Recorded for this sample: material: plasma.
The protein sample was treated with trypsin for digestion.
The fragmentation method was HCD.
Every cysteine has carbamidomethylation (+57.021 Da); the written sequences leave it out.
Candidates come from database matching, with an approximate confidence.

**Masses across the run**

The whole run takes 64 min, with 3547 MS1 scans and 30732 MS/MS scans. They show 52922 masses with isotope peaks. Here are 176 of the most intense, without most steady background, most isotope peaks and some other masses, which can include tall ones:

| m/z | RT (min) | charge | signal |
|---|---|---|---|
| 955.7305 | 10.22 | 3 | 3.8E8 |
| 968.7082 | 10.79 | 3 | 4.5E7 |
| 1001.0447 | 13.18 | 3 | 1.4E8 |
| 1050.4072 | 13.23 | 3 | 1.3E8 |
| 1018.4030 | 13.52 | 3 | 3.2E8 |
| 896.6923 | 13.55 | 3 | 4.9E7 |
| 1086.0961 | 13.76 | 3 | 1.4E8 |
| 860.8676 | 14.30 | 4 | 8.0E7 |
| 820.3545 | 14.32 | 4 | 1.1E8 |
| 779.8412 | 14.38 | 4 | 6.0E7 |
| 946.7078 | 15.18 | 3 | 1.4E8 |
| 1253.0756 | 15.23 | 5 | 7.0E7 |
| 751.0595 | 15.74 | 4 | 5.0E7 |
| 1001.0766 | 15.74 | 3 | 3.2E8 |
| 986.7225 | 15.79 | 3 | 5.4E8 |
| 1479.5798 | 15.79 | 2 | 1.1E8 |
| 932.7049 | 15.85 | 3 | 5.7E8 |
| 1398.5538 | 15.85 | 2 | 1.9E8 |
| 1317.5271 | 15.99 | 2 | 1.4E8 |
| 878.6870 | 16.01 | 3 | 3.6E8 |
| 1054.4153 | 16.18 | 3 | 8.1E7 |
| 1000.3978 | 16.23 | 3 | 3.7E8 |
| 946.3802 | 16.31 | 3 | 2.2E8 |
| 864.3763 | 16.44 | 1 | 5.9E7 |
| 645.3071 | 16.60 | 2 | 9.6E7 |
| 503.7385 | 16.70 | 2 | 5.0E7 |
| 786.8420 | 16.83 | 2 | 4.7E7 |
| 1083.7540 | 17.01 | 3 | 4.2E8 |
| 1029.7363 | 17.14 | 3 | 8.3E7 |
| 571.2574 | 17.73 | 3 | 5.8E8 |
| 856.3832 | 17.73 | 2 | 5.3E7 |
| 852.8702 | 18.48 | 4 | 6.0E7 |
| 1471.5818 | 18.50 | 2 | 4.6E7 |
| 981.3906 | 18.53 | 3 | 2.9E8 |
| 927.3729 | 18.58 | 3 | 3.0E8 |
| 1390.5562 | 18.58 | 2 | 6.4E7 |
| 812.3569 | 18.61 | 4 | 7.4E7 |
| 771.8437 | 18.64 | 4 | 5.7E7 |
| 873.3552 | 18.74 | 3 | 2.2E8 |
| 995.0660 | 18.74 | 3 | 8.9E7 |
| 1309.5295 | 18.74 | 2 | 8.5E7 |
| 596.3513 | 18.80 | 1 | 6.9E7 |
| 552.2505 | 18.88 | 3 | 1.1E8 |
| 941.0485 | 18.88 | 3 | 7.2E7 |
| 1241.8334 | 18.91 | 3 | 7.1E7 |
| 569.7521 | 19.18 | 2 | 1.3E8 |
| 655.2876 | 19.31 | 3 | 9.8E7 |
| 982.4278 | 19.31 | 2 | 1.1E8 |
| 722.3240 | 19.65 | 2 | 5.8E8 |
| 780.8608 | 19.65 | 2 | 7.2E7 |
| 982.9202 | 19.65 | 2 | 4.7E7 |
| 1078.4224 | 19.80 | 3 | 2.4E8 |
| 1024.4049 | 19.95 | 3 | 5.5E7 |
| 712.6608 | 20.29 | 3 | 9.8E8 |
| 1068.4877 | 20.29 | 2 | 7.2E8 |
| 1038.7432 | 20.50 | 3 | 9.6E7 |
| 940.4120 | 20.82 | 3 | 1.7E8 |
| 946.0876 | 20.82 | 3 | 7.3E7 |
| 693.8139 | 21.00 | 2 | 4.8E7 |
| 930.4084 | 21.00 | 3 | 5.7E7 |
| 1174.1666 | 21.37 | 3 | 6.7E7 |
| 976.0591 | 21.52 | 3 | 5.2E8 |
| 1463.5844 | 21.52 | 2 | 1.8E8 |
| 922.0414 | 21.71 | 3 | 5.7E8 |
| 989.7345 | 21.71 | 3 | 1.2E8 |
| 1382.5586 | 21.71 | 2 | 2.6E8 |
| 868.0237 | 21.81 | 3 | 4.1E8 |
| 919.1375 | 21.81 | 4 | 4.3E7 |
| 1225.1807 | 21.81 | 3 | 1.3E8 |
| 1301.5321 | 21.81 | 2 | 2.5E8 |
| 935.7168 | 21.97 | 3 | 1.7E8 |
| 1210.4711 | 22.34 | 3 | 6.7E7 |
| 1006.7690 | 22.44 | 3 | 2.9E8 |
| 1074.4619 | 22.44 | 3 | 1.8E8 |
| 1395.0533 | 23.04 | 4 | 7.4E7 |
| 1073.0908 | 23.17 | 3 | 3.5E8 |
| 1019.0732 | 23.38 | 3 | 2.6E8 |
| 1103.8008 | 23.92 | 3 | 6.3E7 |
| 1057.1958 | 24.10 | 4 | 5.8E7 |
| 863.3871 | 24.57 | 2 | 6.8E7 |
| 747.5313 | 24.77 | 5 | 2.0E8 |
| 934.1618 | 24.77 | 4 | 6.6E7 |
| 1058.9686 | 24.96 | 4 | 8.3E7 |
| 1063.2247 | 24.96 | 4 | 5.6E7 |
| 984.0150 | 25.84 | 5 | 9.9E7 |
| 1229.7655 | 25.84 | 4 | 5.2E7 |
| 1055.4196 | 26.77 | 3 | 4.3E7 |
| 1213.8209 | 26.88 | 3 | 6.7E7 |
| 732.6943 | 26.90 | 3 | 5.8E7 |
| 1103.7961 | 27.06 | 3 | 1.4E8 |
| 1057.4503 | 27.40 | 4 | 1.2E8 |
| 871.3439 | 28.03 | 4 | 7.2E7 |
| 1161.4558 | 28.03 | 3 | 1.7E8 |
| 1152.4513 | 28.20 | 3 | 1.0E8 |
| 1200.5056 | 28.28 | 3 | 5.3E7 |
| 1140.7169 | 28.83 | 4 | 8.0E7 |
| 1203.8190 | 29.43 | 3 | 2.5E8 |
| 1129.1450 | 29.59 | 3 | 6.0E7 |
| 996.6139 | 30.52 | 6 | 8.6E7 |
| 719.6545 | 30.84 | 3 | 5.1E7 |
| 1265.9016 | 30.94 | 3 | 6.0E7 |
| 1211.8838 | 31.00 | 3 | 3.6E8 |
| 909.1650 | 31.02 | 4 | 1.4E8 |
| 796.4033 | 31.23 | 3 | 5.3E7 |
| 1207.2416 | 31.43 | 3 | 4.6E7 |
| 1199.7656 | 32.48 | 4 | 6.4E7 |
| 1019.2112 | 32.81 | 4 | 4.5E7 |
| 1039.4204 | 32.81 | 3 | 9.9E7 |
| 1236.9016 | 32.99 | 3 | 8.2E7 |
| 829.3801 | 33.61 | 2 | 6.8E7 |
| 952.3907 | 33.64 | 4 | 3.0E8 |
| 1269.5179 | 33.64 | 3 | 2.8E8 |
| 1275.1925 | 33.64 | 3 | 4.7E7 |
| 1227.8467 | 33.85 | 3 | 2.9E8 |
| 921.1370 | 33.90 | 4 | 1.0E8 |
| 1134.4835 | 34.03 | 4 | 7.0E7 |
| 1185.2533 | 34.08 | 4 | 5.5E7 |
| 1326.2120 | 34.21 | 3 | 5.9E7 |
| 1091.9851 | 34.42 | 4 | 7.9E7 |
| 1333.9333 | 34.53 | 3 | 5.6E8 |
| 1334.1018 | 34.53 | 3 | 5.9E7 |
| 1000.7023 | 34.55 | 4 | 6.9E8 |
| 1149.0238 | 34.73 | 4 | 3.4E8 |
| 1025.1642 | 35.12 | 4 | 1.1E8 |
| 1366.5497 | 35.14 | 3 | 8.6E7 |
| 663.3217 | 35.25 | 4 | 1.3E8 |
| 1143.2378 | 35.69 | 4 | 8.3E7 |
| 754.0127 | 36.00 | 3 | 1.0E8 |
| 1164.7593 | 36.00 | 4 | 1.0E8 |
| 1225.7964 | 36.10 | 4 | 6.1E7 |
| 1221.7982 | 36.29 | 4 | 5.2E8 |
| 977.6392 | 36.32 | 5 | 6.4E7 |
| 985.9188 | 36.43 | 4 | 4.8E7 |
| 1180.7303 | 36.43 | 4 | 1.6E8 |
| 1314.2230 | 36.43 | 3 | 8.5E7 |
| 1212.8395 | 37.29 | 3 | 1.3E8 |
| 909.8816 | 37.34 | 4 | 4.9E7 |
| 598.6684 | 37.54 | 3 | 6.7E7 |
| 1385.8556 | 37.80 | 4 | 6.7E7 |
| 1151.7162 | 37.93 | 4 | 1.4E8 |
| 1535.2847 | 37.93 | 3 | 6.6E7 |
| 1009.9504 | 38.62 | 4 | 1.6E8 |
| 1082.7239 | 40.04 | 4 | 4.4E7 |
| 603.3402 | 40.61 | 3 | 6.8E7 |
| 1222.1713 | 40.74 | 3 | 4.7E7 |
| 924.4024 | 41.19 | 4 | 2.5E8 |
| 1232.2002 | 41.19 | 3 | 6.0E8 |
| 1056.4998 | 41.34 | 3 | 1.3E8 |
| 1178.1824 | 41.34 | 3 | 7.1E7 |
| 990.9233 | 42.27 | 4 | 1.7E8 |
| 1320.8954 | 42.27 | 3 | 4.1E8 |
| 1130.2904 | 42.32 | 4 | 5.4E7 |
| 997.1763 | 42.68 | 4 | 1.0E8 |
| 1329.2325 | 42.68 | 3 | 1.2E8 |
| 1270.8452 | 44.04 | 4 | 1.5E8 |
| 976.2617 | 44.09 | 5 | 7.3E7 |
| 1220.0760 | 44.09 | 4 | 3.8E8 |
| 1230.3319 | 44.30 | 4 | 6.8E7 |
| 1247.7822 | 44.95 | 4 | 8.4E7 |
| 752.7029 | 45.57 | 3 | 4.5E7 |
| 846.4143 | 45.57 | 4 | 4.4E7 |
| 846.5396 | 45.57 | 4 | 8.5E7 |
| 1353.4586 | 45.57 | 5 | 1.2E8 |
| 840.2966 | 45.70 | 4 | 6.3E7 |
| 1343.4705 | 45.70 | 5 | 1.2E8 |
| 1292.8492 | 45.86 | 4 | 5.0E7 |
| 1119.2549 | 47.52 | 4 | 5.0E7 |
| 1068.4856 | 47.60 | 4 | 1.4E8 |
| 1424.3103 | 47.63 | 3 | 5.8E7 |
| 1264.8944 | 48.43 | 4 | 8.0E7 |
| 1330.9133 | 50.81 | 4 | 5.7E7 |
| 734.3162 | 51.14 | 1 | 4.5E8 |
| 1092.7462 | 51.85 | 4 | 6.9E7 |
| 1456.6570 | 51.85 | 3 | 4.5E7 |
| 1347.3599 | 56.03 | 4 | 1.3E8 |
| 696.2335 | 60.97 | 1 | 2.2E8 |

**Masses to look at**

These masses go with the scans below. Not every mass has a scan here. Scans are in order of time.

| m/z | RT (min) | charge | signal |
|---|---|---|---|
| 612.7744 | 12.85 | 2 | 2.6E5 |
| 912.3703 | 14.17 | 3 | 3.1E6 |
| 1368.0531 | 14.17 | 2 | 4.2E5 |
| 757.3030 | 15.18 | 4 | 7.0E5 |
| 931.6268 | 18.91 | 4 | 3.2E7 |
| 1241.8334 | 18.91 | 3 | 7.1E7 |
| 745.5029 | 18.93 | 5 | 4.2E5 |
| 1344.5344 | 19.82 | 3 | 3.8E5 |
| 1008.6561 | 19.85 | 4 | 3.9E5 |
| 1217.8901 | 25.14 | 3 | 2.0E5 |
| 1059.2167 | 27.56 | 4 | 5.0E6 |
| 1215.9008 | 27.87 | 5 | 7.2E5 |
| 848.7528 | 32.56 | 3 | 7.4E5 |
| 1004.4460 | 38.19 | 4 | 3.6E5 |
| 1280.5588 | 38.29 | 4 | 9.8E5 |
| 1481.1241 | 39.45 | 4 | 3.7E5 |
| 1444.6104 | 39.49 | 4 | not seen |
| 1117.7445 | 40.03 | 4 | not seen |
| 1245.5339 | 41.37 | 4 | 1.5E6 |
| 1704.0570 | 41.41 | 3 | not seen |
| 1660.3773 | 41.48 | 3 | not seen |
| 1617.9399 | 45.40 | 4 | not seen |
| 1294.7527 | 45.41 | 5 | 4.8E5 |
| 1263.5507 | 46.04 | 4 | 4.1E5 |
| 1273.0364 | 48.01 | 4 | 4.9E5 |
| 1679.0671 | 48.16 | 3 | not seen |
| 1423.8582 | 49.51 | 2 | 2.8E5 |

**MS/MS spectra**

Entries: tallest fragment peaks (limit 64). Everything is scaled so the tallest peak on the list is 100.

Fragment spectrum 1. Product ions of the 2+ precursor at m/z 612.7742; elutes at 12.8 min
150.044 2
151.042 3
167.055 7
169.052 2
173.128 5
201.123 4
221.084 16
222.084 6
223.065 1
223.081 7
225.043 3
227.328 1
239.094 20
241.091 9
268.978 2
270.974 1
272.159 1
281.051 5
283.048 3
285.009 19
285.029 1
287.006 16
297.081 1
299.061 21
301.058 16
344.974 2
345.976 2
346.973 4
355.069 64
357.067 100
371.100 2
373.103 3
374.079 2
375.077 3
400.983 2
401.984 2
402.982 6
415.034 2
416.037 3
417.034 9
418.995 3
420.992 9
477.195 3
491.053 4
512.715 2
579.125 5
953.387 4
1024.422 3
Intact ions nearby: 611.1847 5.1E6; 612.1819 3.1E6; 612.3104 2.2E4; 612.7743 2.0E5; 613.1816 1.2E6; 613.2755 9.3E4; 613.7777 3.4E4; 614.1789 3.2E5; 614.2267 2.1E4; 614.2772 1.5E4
Candidate: SLAMLGSSEDNT
Probability: 40%
Peaks accounted for:
173.128 → a2+
953.387 → y9+
201.123 → b2+
1024.422 → y10+
272.159 → b3+

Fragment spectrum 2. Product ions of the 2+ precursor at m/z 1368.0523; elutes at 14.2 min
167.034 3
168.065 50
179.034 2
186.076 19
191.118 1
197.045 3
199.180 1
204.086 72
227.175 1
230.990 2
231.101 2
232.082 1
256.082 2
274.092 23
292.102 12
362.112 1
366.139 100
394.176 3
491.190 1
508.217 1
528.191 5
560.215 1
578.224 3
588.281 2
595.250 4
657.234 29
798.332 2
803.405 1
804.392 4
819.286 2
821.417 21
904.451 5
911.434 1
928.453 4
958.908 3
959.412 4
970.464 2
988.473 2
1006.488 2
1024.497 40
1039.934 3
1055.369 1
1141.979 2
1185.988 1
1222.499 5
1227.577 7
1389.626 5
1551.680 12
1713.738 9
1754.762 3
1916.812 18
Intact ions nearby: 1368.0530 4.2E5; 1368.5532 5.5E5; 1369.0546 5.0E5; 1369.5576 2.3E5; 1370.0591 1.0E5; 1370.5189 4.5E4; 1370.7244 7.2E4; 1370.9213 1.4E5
Candidate: LISN(HexNAc4Hex5NeuAc1)CSK
Probability: 90%
Peaks accounted for:
366.139 → ox HexHexNAc
204.086 → ox HexNAc
168.065 → ox HexNAc-2H2O
1024.497 → Y1+
657.234 → ox HexHexNAcNeuAc
274.092 → ox NeuAc-H2O
821.417 → Y0+
186.076 → ox HexNAc-H2O
1551.680 → Y4+
292.102 → ox NeuAc
1713.738 → Y5+
1227.577 → Y2+
1389.626 → Y3+
528.191 → ox Hex2HexNAc
595.250 → y5+
394.176 → y3+
578.224 → y5-NH3+
588.281 → b5+
362.112 → SNC internal
199.180 → a2+
508.217 → y4+
491.190 → y4-NH3+
227.175 → b2+

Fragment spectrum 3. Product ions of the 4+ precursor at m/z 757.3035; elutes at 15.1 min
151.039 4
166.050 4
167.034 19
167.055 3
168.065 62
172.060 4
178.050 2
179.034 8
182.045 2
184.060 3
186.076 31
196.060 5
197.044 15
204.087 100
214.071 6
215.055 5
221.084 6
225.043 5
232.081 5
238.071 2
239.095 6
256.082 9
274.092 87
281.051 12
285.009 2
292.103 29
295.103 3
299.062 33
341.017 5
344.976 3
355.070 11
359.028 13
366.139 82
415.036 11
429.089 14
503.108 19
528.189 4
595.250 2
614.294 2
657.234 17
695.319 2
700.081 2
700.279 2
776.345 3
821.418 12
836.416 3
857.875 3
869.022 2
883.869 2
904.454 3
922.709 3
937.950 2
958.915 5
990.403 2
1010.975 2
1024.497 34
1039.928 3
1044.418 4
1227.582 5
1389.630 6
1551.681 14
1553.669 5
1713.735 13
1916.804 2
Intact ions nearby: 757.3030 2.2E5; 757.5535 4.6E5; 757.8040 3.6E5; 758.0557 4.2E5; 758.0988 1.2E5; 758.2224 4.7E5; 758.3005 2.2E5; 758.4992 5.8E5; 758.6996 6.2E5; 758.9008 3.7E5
Candidate: not identified

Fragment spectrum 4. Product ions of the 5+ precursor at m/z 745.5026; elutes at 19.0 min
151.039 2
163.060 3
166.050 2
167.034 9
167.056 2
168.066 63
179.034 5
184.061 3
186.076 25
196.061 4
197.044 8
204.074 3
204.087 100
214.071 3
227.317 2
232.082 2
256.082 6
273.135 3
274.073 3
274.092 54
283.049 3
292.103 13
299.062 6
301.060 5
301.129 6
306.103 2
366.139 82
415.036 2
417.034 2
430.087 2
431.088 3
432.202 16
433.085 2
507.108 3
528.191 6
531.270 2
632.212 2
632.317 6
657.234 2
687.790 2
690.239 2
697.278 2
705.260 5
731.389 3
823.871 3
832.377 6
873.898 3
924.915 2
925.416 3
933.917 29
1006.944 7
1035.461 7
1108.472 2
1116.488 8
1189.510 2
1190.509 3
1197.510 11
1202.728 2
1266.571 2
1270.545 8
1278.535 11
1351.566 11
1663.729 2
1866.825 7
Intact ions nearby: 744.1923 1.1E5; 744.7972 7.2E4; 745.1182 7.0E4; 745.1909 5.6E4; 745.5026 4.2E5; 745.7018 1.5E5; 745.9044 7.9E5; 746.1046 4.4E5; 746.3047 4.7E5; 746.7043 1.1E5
Candidate: HYTN(HexNAc4Hex5Fuc1NeuAc1)SSQDVTVPCR
Probability: 90%
Peaks accounted for:
204.087 → ox HexNAc
366.139 → ox HexHexNAc
168.066 → ox HexNAc-2H2O
274.092 → ox NeuAc-H2O
933.917 → Y1++
186.076 → ox HexNAc-H2O
432.202 → y3+
292.103 → ox NeuAc
1197.510 → Y4++
1278.535 → Y5++
1116.488 → Y3++
1866.825 → Y1+
1006.944 → Y1+Fuc++
1035.461 → Y2++
832.377 → Y0++
632.317 → y5+
528.191 → ox Hex2HexNAc
301.129 → b2+
731.389 → y6+
273.135 → a2+
657.234 → ox HexHexNAcNeuAc
531.270 → y4+

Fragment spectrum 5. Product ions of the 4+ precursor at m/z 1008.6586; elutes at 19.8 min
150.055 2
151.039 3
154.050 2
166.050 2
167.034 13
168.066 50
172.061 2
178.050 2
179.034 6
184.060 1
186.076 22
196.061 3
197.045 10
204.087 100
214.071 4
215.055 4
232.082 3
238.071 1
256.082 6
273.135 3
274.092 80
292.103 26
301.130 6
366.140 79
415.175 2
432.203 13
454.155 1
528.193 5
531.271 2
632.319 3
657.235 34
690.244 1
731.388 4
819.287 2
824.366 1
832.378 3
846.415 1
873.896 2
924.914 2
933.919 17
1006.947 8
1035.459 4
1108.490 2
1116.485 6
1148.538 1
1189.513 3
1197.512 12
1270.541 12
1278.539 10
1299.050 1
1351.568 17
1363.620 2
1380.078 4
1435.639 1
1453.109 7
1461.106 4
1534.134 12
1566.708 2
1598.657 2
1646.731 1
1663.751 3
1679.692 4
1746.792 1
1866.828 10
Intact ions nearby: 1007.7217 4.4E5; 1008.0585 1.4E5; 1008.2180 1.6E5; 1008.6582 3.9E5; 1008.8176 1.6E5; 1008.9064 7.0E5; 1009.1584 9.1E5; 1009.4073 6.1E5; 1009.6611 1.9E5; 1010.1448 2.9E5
Candidate: HYTNSSQDVTVPCR with an N-glycan of about 2368 Da, composition not settled
Probability: 90%
Peaks accounted for:
204.087 → ox HexNAc
274.092 → ox NeuAc-H2O
366.140 → ox HexHexNAc
168.066 → ox HexNAc-2H2O
657.235 → ox HexHexNAcNeuAc
292.103 → ox NeuAc
186.076 → ox HexNAc-H2O
933.919 → Y1++
432.203 → y3+
1197.512 → Y4++
1866.828 → Y1+
1278.539 → Y5++
1006.947 → Y1+Fuc++
1116.485 → Y3++
301.130 → b2+
528.193 → ox Hex2HexNAc
731.388 → y6+
1035.459 → Y2++
832.378 → Y0++
273.135 → a2+
1663.751 → Y0+
632.319 → y5+
531.271 → y4+
1108.490 → Y2+Fuc++
1363.620 → y12+
415.175 → y3-NH3+
1148.538 → y10+
846.415 → y7+

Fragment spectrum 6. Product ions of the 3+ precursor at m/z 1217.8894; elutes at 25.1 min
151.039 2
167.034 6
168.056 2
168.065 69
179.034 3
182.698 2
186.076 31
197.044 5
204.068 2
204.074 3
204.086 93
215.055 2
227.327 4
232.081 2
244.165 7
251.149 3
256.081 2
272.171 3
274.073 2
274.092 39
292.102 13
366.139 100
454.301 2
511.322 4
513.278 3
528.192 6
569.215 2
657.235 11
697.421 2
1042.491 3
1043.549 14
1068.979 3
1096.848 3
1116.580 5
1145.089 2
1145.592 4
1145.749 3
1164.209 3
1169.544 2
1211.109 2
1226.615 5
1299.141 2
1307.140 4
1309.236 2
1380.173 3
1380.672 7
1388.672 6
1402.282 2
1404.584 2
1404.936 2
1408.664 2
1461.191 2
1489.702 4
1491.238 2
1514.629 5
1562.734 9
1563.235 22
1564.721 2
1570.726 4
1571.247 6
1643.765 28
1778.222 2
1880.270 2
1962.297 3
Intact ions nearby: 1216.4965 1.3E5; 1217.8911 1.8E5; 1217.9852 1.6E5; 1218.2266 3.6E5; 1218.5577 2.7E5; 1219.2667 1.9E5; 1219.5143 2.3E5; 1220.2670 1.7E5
Candidate: LHINHNNLTESVGPLPK carrying about 1769 Da of N-glycan of unsettled composition
Probability: 90%
Peaks accounted for:
366.139 → ox HexHexNAc
204.086 → ox HexNAc
168.065 → ox HexNAc-2H2O
186.076 → ox HexNAc-H2O
1043.549 → Y1++
244.165 → y2+
528.192 → ox Hex2HexNAc
1116.580 → Y1+Fuc++
1307.140 → Y4++
511.322 → y5+
1145.592 → Y2++ isotope
251.149 → b2+
697.421 → y7+
454.301 → y4+
1145.089 → Y2++

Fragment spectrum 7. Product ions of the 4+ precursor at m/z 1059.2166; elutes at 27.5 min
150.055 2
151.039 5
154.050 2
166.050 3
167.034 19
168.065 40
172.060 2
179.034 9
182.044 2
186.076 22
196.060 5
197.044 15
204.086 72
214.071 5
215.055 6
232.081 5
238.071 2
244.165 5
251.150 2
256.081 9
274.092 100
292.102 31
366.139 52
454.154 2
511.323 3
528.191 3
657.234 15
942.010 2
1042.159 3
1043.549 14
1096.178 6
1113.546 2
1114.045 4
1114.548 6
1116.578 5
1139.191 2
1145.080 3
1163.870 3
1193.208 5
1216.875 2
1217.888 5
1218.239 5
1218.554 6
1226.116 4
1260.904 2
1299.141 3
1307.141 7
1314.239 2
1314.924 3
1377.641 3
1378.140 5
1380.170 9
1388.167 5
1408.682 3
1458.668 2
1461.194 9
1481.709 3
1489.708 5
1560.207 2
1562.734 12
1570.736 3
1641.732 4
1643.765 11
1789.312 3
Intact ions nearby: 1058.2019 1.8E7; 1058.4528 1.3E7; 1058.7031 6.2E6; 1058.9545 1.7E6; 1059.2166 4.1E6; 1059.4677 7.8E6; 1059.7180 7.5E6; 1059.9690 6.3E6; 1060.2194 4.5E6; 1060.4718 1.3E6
Candidate: none found

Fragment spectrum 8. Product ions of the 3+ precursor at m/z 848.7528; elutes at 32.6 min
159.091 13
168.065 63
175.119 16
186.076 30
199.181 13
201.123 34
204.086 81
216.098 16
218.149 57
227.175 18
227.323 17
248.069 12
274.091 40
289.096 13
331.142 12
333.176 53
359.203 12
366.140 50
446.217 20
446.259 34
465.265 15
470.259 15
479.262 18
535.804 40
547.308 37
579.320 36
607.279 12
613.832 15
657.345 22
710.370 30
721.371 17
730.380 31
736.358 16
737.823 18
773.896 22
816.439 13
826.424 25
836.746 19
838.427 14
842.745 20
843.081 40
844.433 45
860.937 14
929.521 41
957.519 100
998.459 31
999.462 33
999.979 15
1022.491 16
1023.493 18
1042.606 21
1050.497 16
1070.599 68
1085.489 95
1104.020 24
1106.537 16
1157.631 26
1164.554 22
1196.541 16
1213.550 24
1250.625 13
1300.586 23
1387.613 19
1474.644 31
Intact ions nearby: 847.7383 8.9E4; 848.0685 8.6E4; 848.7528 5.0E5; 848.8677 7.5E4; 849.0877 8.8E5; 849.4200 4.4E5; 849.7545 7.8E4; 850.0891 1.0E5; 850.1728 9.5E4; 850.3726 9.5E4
Candidate: GMTRPLSTLISSSQSCQYTLDAK
Probability: 99%
Peaks accounted for:
957.519 → b9+
1085.489 → y9+
1070.599 → b10+
218.149 → y2+
333.176 → y3+
844.433 → b8+
929.521 → a9+
535.804 → b10++
843.081 → precursor-NH3+++
547.308 → y5+
579.320 → b11++
201.123 → y2-NH3+
446.259 → y4+
999.462 → y8+ isotope
1474.644 → y13+
730.380 → b14++
998.459 → y8+
710.370 → y6+
1157.631 → b11+
826.424 → b8-H2O+
1213.550 → y10+
1300.586 → y11+
773.896 → b15++
657.345 → b13-H2O++
1042.606 → a10+
446.217 → b4+
842.745 → precursor-H2O+++
1387.613 → y12+
479.262 → b9++
737.823 → y13++
227.175 → LI internal
721.371 → b14-H2O++
216.098 → SQ internal
1106.537 → b20++
470.259 → b9-H2O++
613.832 → b12-H2O++
838.427 → y7+
816.439 → a8+
289.096 → CQ internal
199.181 → LI-CO internal
607.279 → y10++
248.069 → SC internal

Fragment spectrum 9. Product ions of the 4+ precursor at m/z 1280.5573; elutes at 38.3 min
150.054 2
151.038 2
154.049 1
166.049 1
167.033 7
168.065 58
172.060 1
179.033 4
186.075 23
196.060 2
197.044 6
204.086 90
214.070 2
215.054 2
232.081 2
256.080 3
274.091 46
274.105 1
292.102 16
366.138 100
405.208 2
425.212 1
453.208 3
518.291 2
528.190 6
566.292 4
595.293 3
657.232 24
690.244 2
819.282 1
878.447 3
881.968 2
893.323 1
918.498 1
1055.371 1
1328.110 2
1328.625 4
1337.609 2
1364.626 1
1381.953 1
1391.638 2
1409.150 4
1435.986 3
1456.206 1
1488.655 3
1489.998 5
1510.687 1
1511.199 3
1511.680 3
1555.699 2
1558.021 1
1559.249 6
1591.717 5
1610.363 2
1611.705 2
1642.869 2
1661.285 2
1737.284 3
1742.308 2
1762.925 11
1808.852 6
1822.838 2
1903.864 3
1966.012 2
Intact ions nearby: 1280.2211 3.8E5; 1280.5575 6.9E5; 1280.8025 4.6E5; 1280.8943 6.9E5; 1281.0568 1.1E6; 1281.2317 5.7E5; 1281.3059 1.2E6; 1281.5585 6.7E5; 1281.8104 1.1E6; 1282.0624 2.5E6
Candidate: VSEHIPVYQQEENQTDVWTLLNGSK and an N-glycan of composition HexNAc4Hex5NeuAc2 (+2204.772 Da), position not fixed by the fragments
Probability: 90%
Peaks accounted for:
366.138 → ox HexHexNAc
204.086 → ox HexNAc
168.065 → ox HexNAc-2H2O
274.091 → ox NeuAc-H2O
657.232 → ox HexHexNAcNeuAc
186.075 → ox HexNAc-H2O
292.102 → ox NeuAc
1559.249 → Y1++
528.190 → ox Hex2HexNAc
566.292 → b5+
1903.864 → Y5++
453.208 → b4+
1822.838 → Y4++
518.291 → y5+
405.208 → y4+
918.498 → y8+
425.212 → a4+

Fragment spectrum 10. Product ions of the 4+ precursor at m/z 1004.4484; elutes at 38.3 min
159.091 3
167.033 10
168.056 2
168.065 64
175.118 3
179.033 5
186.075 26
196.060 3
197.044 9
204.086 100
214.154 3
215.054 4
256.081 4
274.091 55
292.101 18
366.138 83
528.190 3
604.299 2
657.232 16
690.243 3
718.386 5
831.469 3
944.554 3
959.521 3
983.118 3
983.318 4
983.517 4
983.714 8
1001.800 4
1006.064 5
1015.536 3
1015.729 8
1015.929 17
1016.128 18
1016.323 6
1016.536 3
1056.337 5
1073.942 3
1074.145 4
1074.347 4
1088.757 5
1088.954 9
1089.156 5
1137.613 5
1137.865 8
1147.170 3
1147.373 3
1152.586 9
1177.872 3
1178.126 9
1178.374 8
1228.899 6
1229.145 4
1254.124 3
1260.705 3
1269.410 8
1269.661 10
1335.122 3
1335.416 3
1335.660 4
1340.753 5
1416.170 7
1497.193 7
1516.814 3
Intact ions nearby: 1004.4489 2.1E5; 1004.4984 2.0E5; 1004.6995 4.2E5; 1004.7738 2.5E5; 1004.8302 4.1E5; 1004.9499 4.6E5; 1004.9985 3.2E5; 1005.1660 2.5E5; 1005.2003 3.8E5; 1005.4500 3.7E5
Candidate: no peptide assigned

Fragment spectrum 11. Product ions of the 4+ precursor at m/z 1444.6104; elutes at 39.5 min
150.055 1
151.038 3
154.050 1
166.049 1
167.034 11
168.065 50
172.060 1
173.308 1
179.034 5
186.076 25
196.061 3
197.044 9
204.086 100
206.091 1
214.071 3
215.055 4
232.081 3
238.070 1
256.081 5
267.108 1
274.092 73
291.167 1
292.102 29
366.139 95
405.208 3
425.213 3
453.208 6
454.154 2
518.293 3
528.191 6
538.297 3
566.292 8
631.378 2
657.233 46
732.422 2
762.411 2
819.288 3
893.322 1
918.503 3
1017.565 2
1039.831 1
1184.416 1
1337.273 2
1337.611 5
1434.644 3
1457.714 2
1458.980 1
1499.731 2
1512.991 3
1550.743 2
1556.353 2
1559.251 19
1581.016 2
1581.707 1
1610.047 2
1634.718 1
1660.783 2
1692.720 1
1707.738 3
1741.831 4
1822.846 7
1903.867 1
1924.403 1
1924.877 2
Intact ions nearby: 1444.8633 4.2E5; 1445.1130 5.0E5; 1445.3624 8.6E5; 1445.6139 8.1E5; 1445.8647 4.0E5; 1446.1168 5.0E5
Candidate: VSEHIPVYQQEENQTDVWTLLNGSK + an N-glycan of composition HexNAc5Hex6NeuAc3 (+2861.000 Da) (site open)
Probability: 90%
Peaks accounted for:
204.086 → ox HexNAc
366.139 → ox HexHexNAc
274.092 → ox NeuAc-H2O
168.065 → ox HexNAc-2H2O
657.233 → ox HexHexNAcNeuAc
292.102 → ox NeuAc
186.076 → ox HexNAc-H2O
1559.251 → Y1++
566.292 → b5+
1822.846 → Y4++
453.208 → b4+
528.191 → ox Hex2HexNAc
1741.831 → Y3++
405.208 → y4+
538.297 → a5+
918.503 → y8+
425.213 → a4+
518.293 → y5+
732.422 → y7+
1660.783 → Y2++
631.378 → y6+
762.411 → b7+
1017.565 → y9+
1903.867 → Y5++
267.108 → EH internal
291.167 → y3+
1039.831 → Y1+++

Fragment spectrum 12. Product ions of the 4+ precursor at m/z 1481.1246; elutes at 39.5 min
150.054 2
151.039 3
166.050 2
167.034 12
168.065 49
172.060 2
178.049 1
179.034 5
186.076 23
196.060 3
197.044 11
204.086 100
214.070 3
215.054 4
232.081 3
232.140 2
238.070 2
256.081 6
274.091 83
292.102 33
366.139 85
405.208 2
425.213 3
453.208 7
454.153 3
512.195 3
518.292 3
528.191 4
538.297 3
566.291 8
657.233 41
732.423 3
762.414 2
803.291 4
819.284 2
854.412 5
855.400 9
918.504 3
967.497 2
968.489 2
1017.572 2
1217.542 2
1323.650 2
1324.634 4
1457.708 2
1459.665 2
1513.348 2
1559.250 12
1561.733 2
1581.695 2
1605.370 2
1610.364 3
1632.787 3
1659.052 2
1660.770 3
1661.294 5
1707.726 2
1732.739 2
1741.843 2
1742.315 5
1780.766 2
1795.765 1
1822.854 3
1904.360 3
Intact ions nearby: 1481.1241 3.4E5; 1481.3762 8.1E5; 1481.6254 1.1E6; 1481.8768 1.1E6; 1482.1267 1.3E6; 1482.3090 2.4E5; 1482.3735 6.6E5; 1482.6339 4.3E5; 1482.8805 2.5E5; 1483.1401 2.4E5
Candidate: VSEHIPVYQQEENQTDVWTLLNGSK, carrying an N-glycan of composition HexNAc5Hex6Fuc1NeuAc3 (+3007.058 Da) at an undetermined site
Probability: 90%
Peaks accounted for:
204.086 → ox HexNAc
366.139 → ox HexHexNAc
274.091 → ox NeuAc-H2O
168.065 → ox HexNAc-2H2O
657.233 → ox HexHexNAcNeuAc
292.102 → ox NeuAc
186.076 → ox HexNAc-H2O
1559.250 → Y1++
566.291 → b5+
453.208 → b4+
528.191 → ox Hex2HexNAc
1822.854 → Y4++
732.423 → y7+
538.297 → a5+
425.213 → a4+
918.504 → y8+
518.292 → y5+
512.195 → ox HexHexNAcFuc
405.208 → y4+
1457.708 → Y0++
1017.572 → y9+
762.414 → b7+

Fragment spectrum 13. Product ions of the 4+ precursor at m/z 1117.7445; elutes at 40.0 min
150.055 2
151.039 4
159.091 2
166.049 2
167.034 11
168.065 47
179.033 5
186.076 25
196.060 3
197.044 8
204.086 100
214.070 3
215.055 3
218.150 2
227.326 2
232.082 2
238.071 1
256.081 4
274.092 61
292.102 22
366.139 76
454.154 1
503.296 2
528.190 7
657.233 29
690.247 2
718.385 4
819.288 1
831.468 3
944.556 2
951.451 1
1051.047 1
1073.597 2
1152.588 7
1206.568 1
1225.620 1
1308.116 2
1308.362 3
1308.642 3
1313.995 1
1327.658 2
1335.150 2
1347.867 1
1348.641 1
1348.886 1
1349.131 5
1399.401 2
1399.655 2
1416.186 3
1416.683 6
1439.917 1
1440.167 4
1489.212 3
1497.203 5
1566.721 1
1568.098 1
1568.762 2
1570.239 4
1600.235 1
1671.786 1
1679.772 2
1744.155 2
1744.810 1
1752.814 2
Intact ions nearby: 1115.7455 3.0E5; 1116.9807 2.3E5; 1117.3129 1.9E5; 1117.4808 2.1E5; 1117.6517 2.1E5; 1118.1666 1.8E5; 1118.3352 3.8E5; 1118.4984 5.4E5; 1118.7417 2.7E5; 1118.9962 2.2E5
Candidate: VLSNNSDANLELINTWVAK plus an N-glycan near 2367 Da; its composition is open
Probability: 90%
Peaks accounted for:
204.086 → ox HexNAc
366.139 → ox HexHexNAc
274.092 → ox NeuAc-H2O
168.065 → ox HexNAc-2H2O
657.233 → ox HexHexNAcNeuAc
186.076 → ox HexNAc-H2O
292.102 → ox NeuAc
528.190 → ox Hex2HexNAc
1152.588 → Y1++
1416.683 → Y4++ isotope
1497.203 → Y5++
718.385 → y6+
1416.186 → Y4++
831.468 → y7+
1073.597 → y9+
218.150 → y2+
944.556 → y8+
159.091 → imm. W
1335.150 → Y3++
503.296 → y4+
1051.047 → Y0++

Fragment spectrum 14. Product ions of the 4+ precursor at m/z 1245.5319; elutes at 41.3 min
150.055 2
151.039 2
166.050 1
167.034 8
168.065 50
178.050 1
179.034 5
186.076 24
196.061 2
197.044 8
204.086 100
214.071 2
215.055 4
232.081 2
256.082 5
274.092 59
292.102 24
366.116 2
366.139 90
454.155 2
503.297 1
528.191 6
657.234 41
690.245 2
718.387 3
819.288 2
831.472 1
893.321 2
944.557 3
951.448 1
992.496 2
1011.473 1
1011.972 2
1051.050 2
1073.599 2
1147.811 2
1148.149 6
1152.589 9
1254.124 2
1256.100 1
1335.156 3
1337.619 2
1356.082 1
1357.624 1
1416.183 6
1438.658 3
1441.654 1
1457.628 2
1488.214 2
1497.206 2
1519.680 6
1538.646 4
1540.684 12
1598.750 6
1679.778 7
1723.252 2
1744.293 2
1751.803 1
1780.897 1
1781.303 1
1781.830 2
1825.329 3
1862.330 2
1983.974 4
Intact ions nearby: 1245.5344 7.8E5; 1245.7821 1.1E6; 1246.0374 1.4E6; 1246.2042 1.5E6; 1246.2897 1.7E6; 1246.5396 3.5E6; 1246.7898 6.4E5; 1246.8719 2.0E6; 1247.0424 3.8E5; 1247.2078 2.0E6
Candidate: VLSNNSDANLELINTWVAK plus an N-glycan near 2878 Da; its composition is open
Probability: 90%
Peaks accounted for:
204.086 → ox HexNAc
366.139 → ox HexHexNAc
274.092 → ox NeuAc-H2O
168.065 → ox HexNAc-2H2O
657.234 → ox HexHexNAcNeuAc
186.076 → ox HexNAc-H2O
292.102 → ox NeuAc
1152.589 → Y1++
528.191 → ox Hex2HexNAc
1416.183 → Y4++
718.387 → y6+
944.557 → y8+
1335.156 → Y3++
1051.050 → Y0++
1254.124 → Y2++
1497.206 → Y5++
1073.599 → y9+
1011.473 → b10-NH3+
831.472 → y7+
503.297 → y4+

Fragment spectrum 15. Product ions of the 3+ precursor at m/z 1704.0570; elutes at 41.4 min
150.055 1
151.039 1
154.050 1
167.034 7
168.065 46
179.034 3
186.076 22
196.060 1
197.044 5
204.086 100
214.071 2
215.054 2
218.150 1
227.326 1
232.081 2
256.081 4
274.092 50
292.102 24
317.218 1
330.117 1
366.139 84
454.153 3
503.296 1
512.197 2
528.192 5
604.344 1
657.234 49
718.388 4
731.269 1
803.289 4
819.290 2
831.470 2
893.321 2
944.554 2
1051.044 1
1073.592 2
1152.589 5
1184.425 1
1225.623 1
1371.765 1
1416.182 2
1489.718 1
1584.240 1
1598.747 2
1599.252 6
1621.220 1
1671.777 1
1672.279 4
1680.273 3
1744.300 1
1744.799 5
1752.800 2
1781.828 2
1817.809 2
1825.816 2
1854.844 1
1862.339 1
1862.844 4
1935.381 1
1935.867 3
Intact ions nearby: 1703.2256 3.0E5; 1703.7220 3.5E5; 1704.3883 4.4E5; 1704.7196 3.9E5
Candidate: VLSN(HexNAc5Hex6Fuc1NeuAc3)NSDANLELINTWVAK via the M+2 peak
Probability: 90%
Peaks accounted for:
204.086 → ox HexNAc
366.139 → ox HexHexNAc
274.092 → ox NeuAc-H2O
657.234 → ox HexHexNAcNeuAc
168.065 → ox HexNAc-2H2O
292.102 → ox NeuAc
186.076 → ox HexNAc-H2O
528.192 → ox Hex2HexNAc
1152.589 → Y1++
718.388 → y6+
831.470 → y7+
944.554 → y8+
512.197 → ox HexHexNAcFuc
1416.182 → Y4++
1073.592 → y9+
317.218 → y3+
218.150 → y2+
1371.765 → y12+
1225.623 → Y1+Fuc++
1051.044 → Y0++
503.296 → y4+
604.344 → y5+

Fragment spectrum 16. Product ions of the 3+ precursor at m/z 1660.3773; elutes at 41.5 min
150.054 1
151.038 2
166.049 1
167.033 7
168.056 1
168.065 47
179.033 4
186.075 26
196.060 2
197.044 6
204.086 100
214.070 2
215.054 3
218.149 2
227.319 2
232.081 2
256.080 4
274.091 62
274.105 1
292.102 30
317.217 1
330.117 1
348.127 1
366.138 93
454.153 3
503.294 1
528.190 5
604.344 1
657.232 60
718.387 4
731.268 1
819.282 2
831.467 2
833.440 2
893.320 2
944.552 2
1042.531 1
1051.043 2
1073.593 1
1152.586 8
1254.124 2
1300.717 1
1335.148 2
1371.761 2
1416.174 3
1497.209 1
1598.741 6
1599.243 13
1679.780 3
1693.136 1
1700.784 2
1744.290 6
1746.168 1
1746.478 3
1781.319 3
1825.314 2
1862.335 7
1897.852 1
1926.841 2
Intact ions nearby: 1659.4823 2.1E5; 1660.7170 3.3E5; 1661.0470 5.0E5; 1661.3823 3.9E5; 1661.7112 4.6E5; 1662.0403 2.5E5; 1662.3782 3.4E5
Candidate: VLSNNSDANLELINTWVAK carrying about 2878 Da of N-glycan of unsettled composition
Probability: 90%
Peaks accounted for:
204.086 → ox HexNAc
366.138 → ox HexHexNAc
274.091 → ox NeuAc-H2O
657.232 → ox HexHexNAcNeuAc
168.065 → ox HexNAc-2H2O
292.102 → ox NeuAc
186.075 → ox HexNAc-H2O
1152.586 → Y1++
528.190 → ox Hex2HexNAc
718.387 → y6+
1416.174 → Y4++
831.467 → y7+
1335.148 → Y3++
944.552 → y8+
1051.043 → Y0++
1371.761 → y12+
1254.124 → Y2++
218.149 → y2+
1073.593 → y9+
317.217 → y3+
604.344 → y5+
503.294 → y4+
1497.209 → Y5++
1300.717 → y11+

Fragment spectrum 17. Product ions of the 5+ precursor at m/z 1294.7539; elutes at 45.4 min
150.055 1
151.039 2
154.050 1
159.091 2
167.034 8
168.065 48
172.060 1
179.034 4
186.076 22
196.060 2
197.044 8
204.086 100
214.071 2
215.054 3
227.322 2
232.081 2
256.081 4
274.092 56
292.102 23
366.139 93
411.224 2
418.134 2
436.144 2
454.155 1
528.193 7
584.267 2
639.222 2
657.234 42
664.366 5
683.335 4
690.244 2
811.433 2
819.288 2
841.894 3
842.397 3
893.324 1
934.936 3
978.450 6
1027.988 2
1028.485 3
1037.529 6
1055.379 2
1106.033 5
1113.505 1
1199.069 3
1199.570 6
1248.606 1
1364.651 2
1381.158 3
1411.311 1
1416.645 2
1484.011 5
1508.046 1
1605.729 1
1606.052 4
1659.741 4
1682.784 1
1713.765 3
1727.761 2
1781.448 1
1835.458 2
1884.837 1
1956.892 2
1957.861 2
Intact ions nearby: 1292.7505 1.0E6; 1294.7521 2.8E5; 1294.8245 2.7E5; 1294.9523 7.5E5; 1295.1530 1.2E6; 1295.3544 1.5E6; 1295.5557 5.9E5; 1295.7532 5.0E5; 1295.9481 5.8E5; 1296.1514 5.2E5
Candidate: GDSGGPLVCMDANNVTYVWGVVSWGENCGKPEFPGVYTK plus an N-glycan near 2223 Da; its composition is open
Probability: 90%
Peaks accounted for:
204.086 → ox HexNAc
366.139 → ox HexHexNAc
168.065 → ox HexNAc-2H2O
186.076 → ox HexNAc-H2O
528.193 → ox Hex2HexNAc
1037.529 → y9+
1199.570 → y21++ isotope
978.450 → y17++
664.366 → y6+
1484.011 → Y1+++
1106.033 → y20++
683.335 → b8+
1659.741 → Y4+++
1199.069 → y21++
1028.485 → y18++ isotope
1713.765 → Y5+++
842.397 → y15++ isotope
934.936 → y16++
841.894 → y15++
1027.988 → y18++
159.091 → imm. W
584.267 → b7+
411.224 → y3+
811.433 → y7+
1248.606 → y22++
1682.784 → y15+

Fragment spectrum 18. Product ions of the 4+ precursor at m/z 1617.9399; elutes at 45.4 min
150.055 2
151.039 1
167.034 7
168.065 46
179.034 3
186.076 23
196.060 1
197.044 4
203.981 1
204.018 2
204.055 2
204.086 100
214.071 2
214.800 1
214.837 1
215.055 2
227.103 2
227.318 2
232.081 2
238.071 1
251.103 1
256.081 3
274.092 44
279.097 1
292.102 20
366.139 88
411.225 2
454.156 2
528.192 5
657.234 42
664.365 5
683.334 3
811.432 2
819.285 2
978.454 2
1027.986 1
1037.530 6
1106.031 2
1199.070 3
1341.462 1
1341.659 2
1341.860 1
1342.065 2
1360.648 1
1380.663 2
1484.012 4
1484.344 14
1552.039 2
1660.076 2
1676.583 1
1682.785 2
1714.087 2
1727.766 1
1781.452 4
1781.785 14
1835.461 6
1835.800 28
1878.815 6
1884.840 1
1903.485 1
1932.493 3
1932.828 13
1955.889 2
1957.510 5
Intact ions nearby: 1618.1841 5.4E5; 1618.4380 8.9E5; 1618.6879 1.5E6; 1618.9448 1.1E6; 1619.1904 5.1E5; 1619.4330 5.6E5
Candidate: unidentified

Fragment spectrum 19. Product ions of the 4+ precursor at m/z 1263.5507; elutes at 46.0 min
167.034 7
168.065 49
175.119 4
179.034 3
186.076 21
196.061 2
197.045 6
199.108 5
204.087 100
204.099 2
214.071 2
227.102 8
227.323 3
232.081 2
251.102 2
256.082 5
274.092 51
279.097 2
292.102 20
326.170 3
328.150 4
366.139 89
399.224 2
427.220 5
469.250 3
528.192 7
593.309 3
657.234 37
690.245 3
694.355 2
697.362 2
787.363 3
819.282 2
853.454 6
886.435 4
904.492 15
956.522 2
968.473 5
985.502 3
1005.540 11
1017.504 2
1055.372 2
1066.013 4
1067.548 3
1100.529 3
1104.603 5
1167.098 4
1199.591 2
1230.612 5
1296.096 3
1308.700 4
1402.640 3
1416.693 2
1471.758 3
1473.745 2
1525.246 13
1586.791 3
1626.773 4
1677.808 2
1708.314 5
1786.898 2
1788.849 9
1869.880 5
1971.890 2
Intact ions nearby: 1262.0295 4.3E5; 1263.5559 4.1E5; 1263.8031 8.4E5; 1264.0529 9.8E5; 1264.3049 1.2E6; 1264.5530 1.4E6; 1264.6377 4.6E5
Candidate: AN(HexNAc4Hex5NeuAc2)LSSQALQM(ox)SLDYGFVTPLTSMSIR
Probability: 90%
Peaks accounted for:
204.087 → ox HexNAc
366.139 → ox HexHexNAc
274.092 → ox NeuAc-H2O
168.065 → ox HexNAc-2H2O
657.234 → ox HexHexNAcNeuAc
186.076 → ox HexNAc-H2O
292.102 → ox NeuAc
904.492 → y8+
1525.246 → Y1++
1005.540 → y9+
1788.849 → Y4++
528.192 → ox Hex2HexNAc
1104.603 → y10+
1869.880 → Y5++
199.108 → TP internal
1308.700 → y12+
1626.773 → Y2++
175.119 → y1+
593.309 → y5+
1471.758 → y13+
1586.791 → y14+
1786.898 → y16+
694.355 → y6+
279.097 → DY internal
251.102 → DY-CO internal
399.224 → PLTS internal

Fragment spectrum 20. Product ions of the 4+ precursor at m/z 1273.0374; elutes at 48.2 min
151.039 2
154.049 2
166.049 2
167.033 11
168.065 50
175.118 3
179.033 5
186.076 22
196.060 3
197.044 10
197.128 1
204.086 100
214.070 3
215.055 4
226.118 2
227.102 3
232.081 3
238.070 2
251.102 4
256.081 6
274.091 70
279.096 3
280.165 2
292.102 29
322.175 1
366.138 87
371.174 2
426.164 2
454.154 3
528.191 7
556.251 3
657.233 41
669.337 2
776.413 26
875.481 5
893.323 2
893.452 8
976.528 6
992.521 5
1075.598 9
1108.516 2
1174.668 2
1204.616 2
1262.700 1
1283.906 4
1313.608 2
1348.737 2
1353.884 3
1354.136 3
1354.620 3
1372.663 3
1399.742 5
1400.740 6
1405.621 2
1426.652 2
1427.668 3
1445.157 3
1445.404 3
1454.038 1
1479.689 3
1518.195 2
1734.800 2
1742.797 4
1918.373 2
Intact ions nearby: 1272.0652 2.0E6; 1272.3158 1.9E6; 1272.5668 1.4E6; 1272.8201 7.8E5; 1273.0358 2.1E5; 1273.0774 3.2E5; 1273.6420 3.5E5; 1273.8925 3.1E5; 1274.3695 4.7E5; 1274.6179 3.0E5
Candidate: no peptide assigned

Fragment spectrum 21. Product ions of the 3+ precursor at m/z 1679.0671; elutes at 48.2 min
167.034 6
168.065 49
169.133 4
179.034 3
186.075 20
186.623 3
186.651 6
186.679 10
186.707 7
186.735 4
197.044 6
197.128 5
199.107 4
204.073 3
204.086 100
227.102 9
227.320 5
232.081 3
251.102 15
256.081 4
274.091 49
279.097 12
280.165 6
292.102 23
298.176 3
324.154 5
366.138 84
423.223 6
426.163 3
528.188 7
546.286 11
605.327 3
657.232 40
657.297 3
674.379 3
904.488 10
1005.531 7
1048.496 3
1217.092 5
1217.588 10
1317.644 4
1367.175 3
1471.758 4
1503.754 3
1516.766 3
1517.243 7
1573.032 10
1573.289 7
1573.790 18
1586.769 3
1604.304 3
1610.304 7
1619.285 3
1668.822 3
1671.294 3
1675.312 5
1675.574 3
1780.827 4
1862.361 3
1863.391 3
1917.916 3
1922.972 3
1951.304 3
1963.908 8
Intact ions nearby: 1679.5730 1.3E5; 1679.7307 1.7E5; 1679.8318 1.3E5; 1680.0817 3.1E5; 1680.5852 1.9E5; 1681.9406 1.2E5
Candidate: AN(HexNAc4Hex5NeuAc2)LSSQALQMSLDYGFVTPLTSMSIR
Probability: 90%
Peaks accounted for:
204.086 → ox HexNAc
366.138 → ox HexHexNAc
274.091 → ox NeuAc-H2O
168.065 → ox HexNAc-2H2O
657.232 → ox HexHexNAcNeuAc
292.102 → ox NeuAc
186.075 → ox HexNAc-H2O
251.102 → DY-CO internal
279.097 → DY internal
904.488 → y8+
1517.243 → Y1++
528.188 → ox Hex2HexNAc
1005.531 → y9+
280.165 → VTP-H2O internal
1471.758 → y13+
199.107 → TP internal
1780.827 → Y4++
298.176 → VTP internal
1917.916 → y17+
1586.769 → y14+

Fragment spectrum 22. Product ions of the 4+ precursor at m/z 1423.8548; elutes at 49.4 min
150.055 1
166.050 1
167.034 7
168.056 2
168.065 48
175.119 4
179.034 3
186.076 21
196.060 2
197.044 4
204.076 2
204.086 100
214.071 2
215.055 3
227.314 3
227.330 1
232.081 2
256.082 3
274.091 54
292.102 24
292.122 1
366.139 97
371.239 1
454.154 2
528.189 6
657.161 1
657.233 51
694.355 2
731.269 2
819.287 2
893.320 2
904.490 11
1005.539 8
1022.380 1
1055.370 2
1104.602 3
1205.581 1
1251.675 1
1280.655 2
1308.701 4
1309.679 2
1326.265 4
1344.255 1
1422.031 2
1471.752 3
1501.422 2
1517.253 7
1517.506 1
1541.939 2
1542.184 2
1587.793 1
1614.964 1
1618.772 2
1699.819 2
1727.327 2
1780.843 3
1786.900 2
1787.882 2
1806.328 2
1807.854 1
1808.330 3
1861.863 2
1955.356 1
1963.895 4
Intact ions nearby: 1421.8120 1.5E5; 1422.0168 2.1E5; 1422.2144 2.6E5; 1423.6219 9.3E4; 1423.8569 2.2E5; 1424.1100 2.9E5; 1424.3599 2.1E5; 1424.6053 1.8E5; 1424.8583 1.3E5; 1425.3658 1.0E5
Candidate: AN(HexNAc5Hex6NeuAc3)LSSQALQMSLDYGFVTPLTSMSIR via the M+1 peak
Probability: 90%
Peaks accounted for:
204.086 → ox HexNAc
366.139 → ox HexHexNAc
274.091 → ox NeuAc-H2O
657.233 → ox HexHexNAcNeuAc
168.065 → ox HexNAc-2H2O
292.102 → ox NeuAc
186.076 → ox HexNAc-H2O
904.490 → y8+
1005.539 → y9+
1517.253 → Y1++
528.189 → ox Hex2HexNAc
1308.701 → y12+
175.119 → y1+
1104.602 → y10+
1780.843 → Y4++
1471.752 → y13+
1699.819 → Y3++
1786.900 → y16+
694.355 → y6+
1861.863 → Y5++
1618.772 → Y2++
1807.854 → b17-H2O+
1251.675 → y11+

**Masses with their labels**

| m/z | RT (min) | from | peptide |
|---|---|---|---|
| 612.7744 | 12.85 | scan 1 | SLAMLGSSEDNT (only a guess) |
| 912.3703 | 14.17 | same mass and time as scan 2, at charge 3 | LISN(HexNAc4Hex5NeuAc1)CSK |
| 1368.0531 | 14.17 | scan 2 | LISN(HexNAc4Hex5NeuAc1)CSK |
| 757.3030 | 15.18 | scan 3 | unknown |
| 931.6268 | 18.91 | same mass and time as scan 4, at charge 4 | HYTN(HexNAc4Hex5Fuc1NeuAc1)SSQDVTVPCR |
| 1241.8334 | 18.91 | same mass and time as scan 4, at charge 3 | HYTN(HexNAc4Hex5Fuc1NeuAc1)SSQDVTVPCR |
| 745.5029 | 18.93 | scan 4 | HYTN(HexNAc4Hex5Fuc1NeuAc1)SSQDVTVPCR |
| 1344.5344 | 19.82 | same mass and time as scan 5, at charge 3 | HYTNSSQDVTVPCR, glycosylated (about 2368 Da of glycan, composition uncertain) |
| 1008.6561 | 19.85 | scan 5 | HYTNSSQDVTVPCR carrying about 2368 Da of N-glycan of unsettled composition |
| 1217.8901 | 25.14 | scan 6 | LHINHNNLTESVGPLPK, glycosylated (about 1769 Da of glycan, composition uncertain) |
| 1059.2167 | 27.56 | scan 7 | unknown |
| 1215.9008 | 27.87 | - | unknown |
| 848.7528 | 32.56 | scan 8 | GMTRPLSTLISSSQSCQYTLDAK |
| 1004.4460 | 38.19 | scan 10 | unknown |
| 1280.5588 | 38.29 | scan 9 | VSEHIPVYQQEENQTDVWTLLNGSK and an N-glycan of composition HexNAc4Hex5NeuAc2 (+2204.772 Da), position not fixed by the fragments |
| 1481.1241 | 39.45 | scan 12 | VSEHIPVYQQEENQTDVWTLLNGSK plus an N-glycan of composition HexNAc5Hex6Fuc1NeuAc3 (+3007.058 Da), site not determined |
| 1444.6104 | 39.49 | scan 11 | VSEHIPVYQQEENQTDVWTLLNGSK with an N-glycan of composition HexNAc5Hex6NeuAc3 (+2861.000 Da) (unlocalised) |
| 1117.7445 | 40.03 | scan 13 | VLSNNSDANLELINTWVAK, glycosylated (about 2367 Da of glycan, composition uncertain) |
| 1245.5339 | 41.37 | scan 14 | VLSNNSDANLELINTWVAK carrying about 2878 Da of N-glycan of unsettled composition |
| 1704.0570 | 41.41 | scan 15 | VLSN(HexNAc5Hex6Fuc1NeuAc3)NSDANLELINTWVAK via the M+2 peak |
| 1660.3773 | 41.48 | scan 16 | VLSNNSDANLELINTWVAK carrying about 2878 Da of N-glycan of unsettled composition |
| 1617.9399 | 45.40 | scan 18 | unknown |
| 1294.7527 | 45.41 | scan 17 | GDSGGPLVCMDANNVTYVWGVVSWGENCGKPEFPGVYTK plus an N-glycan near 2223 Da; its composition is open |
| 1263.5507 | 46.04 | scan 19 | AN(HexNAc4Hex5NeuAc2)LSSQALQM(ox)SLDYGFVTPLTSMSIR |
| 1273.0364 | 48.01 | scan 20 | unknown |
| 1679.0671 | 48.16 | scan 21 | AN(HexNAc4Hex5NeuAc2)LSSQALQMSLDYGFVTPLTSMSIR |
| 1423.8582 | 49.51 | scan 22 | AN(HexNAc5Hex6NeuAc3)LSSQALQMSLDYGFVTPLTSMSIR via the M+1 peak |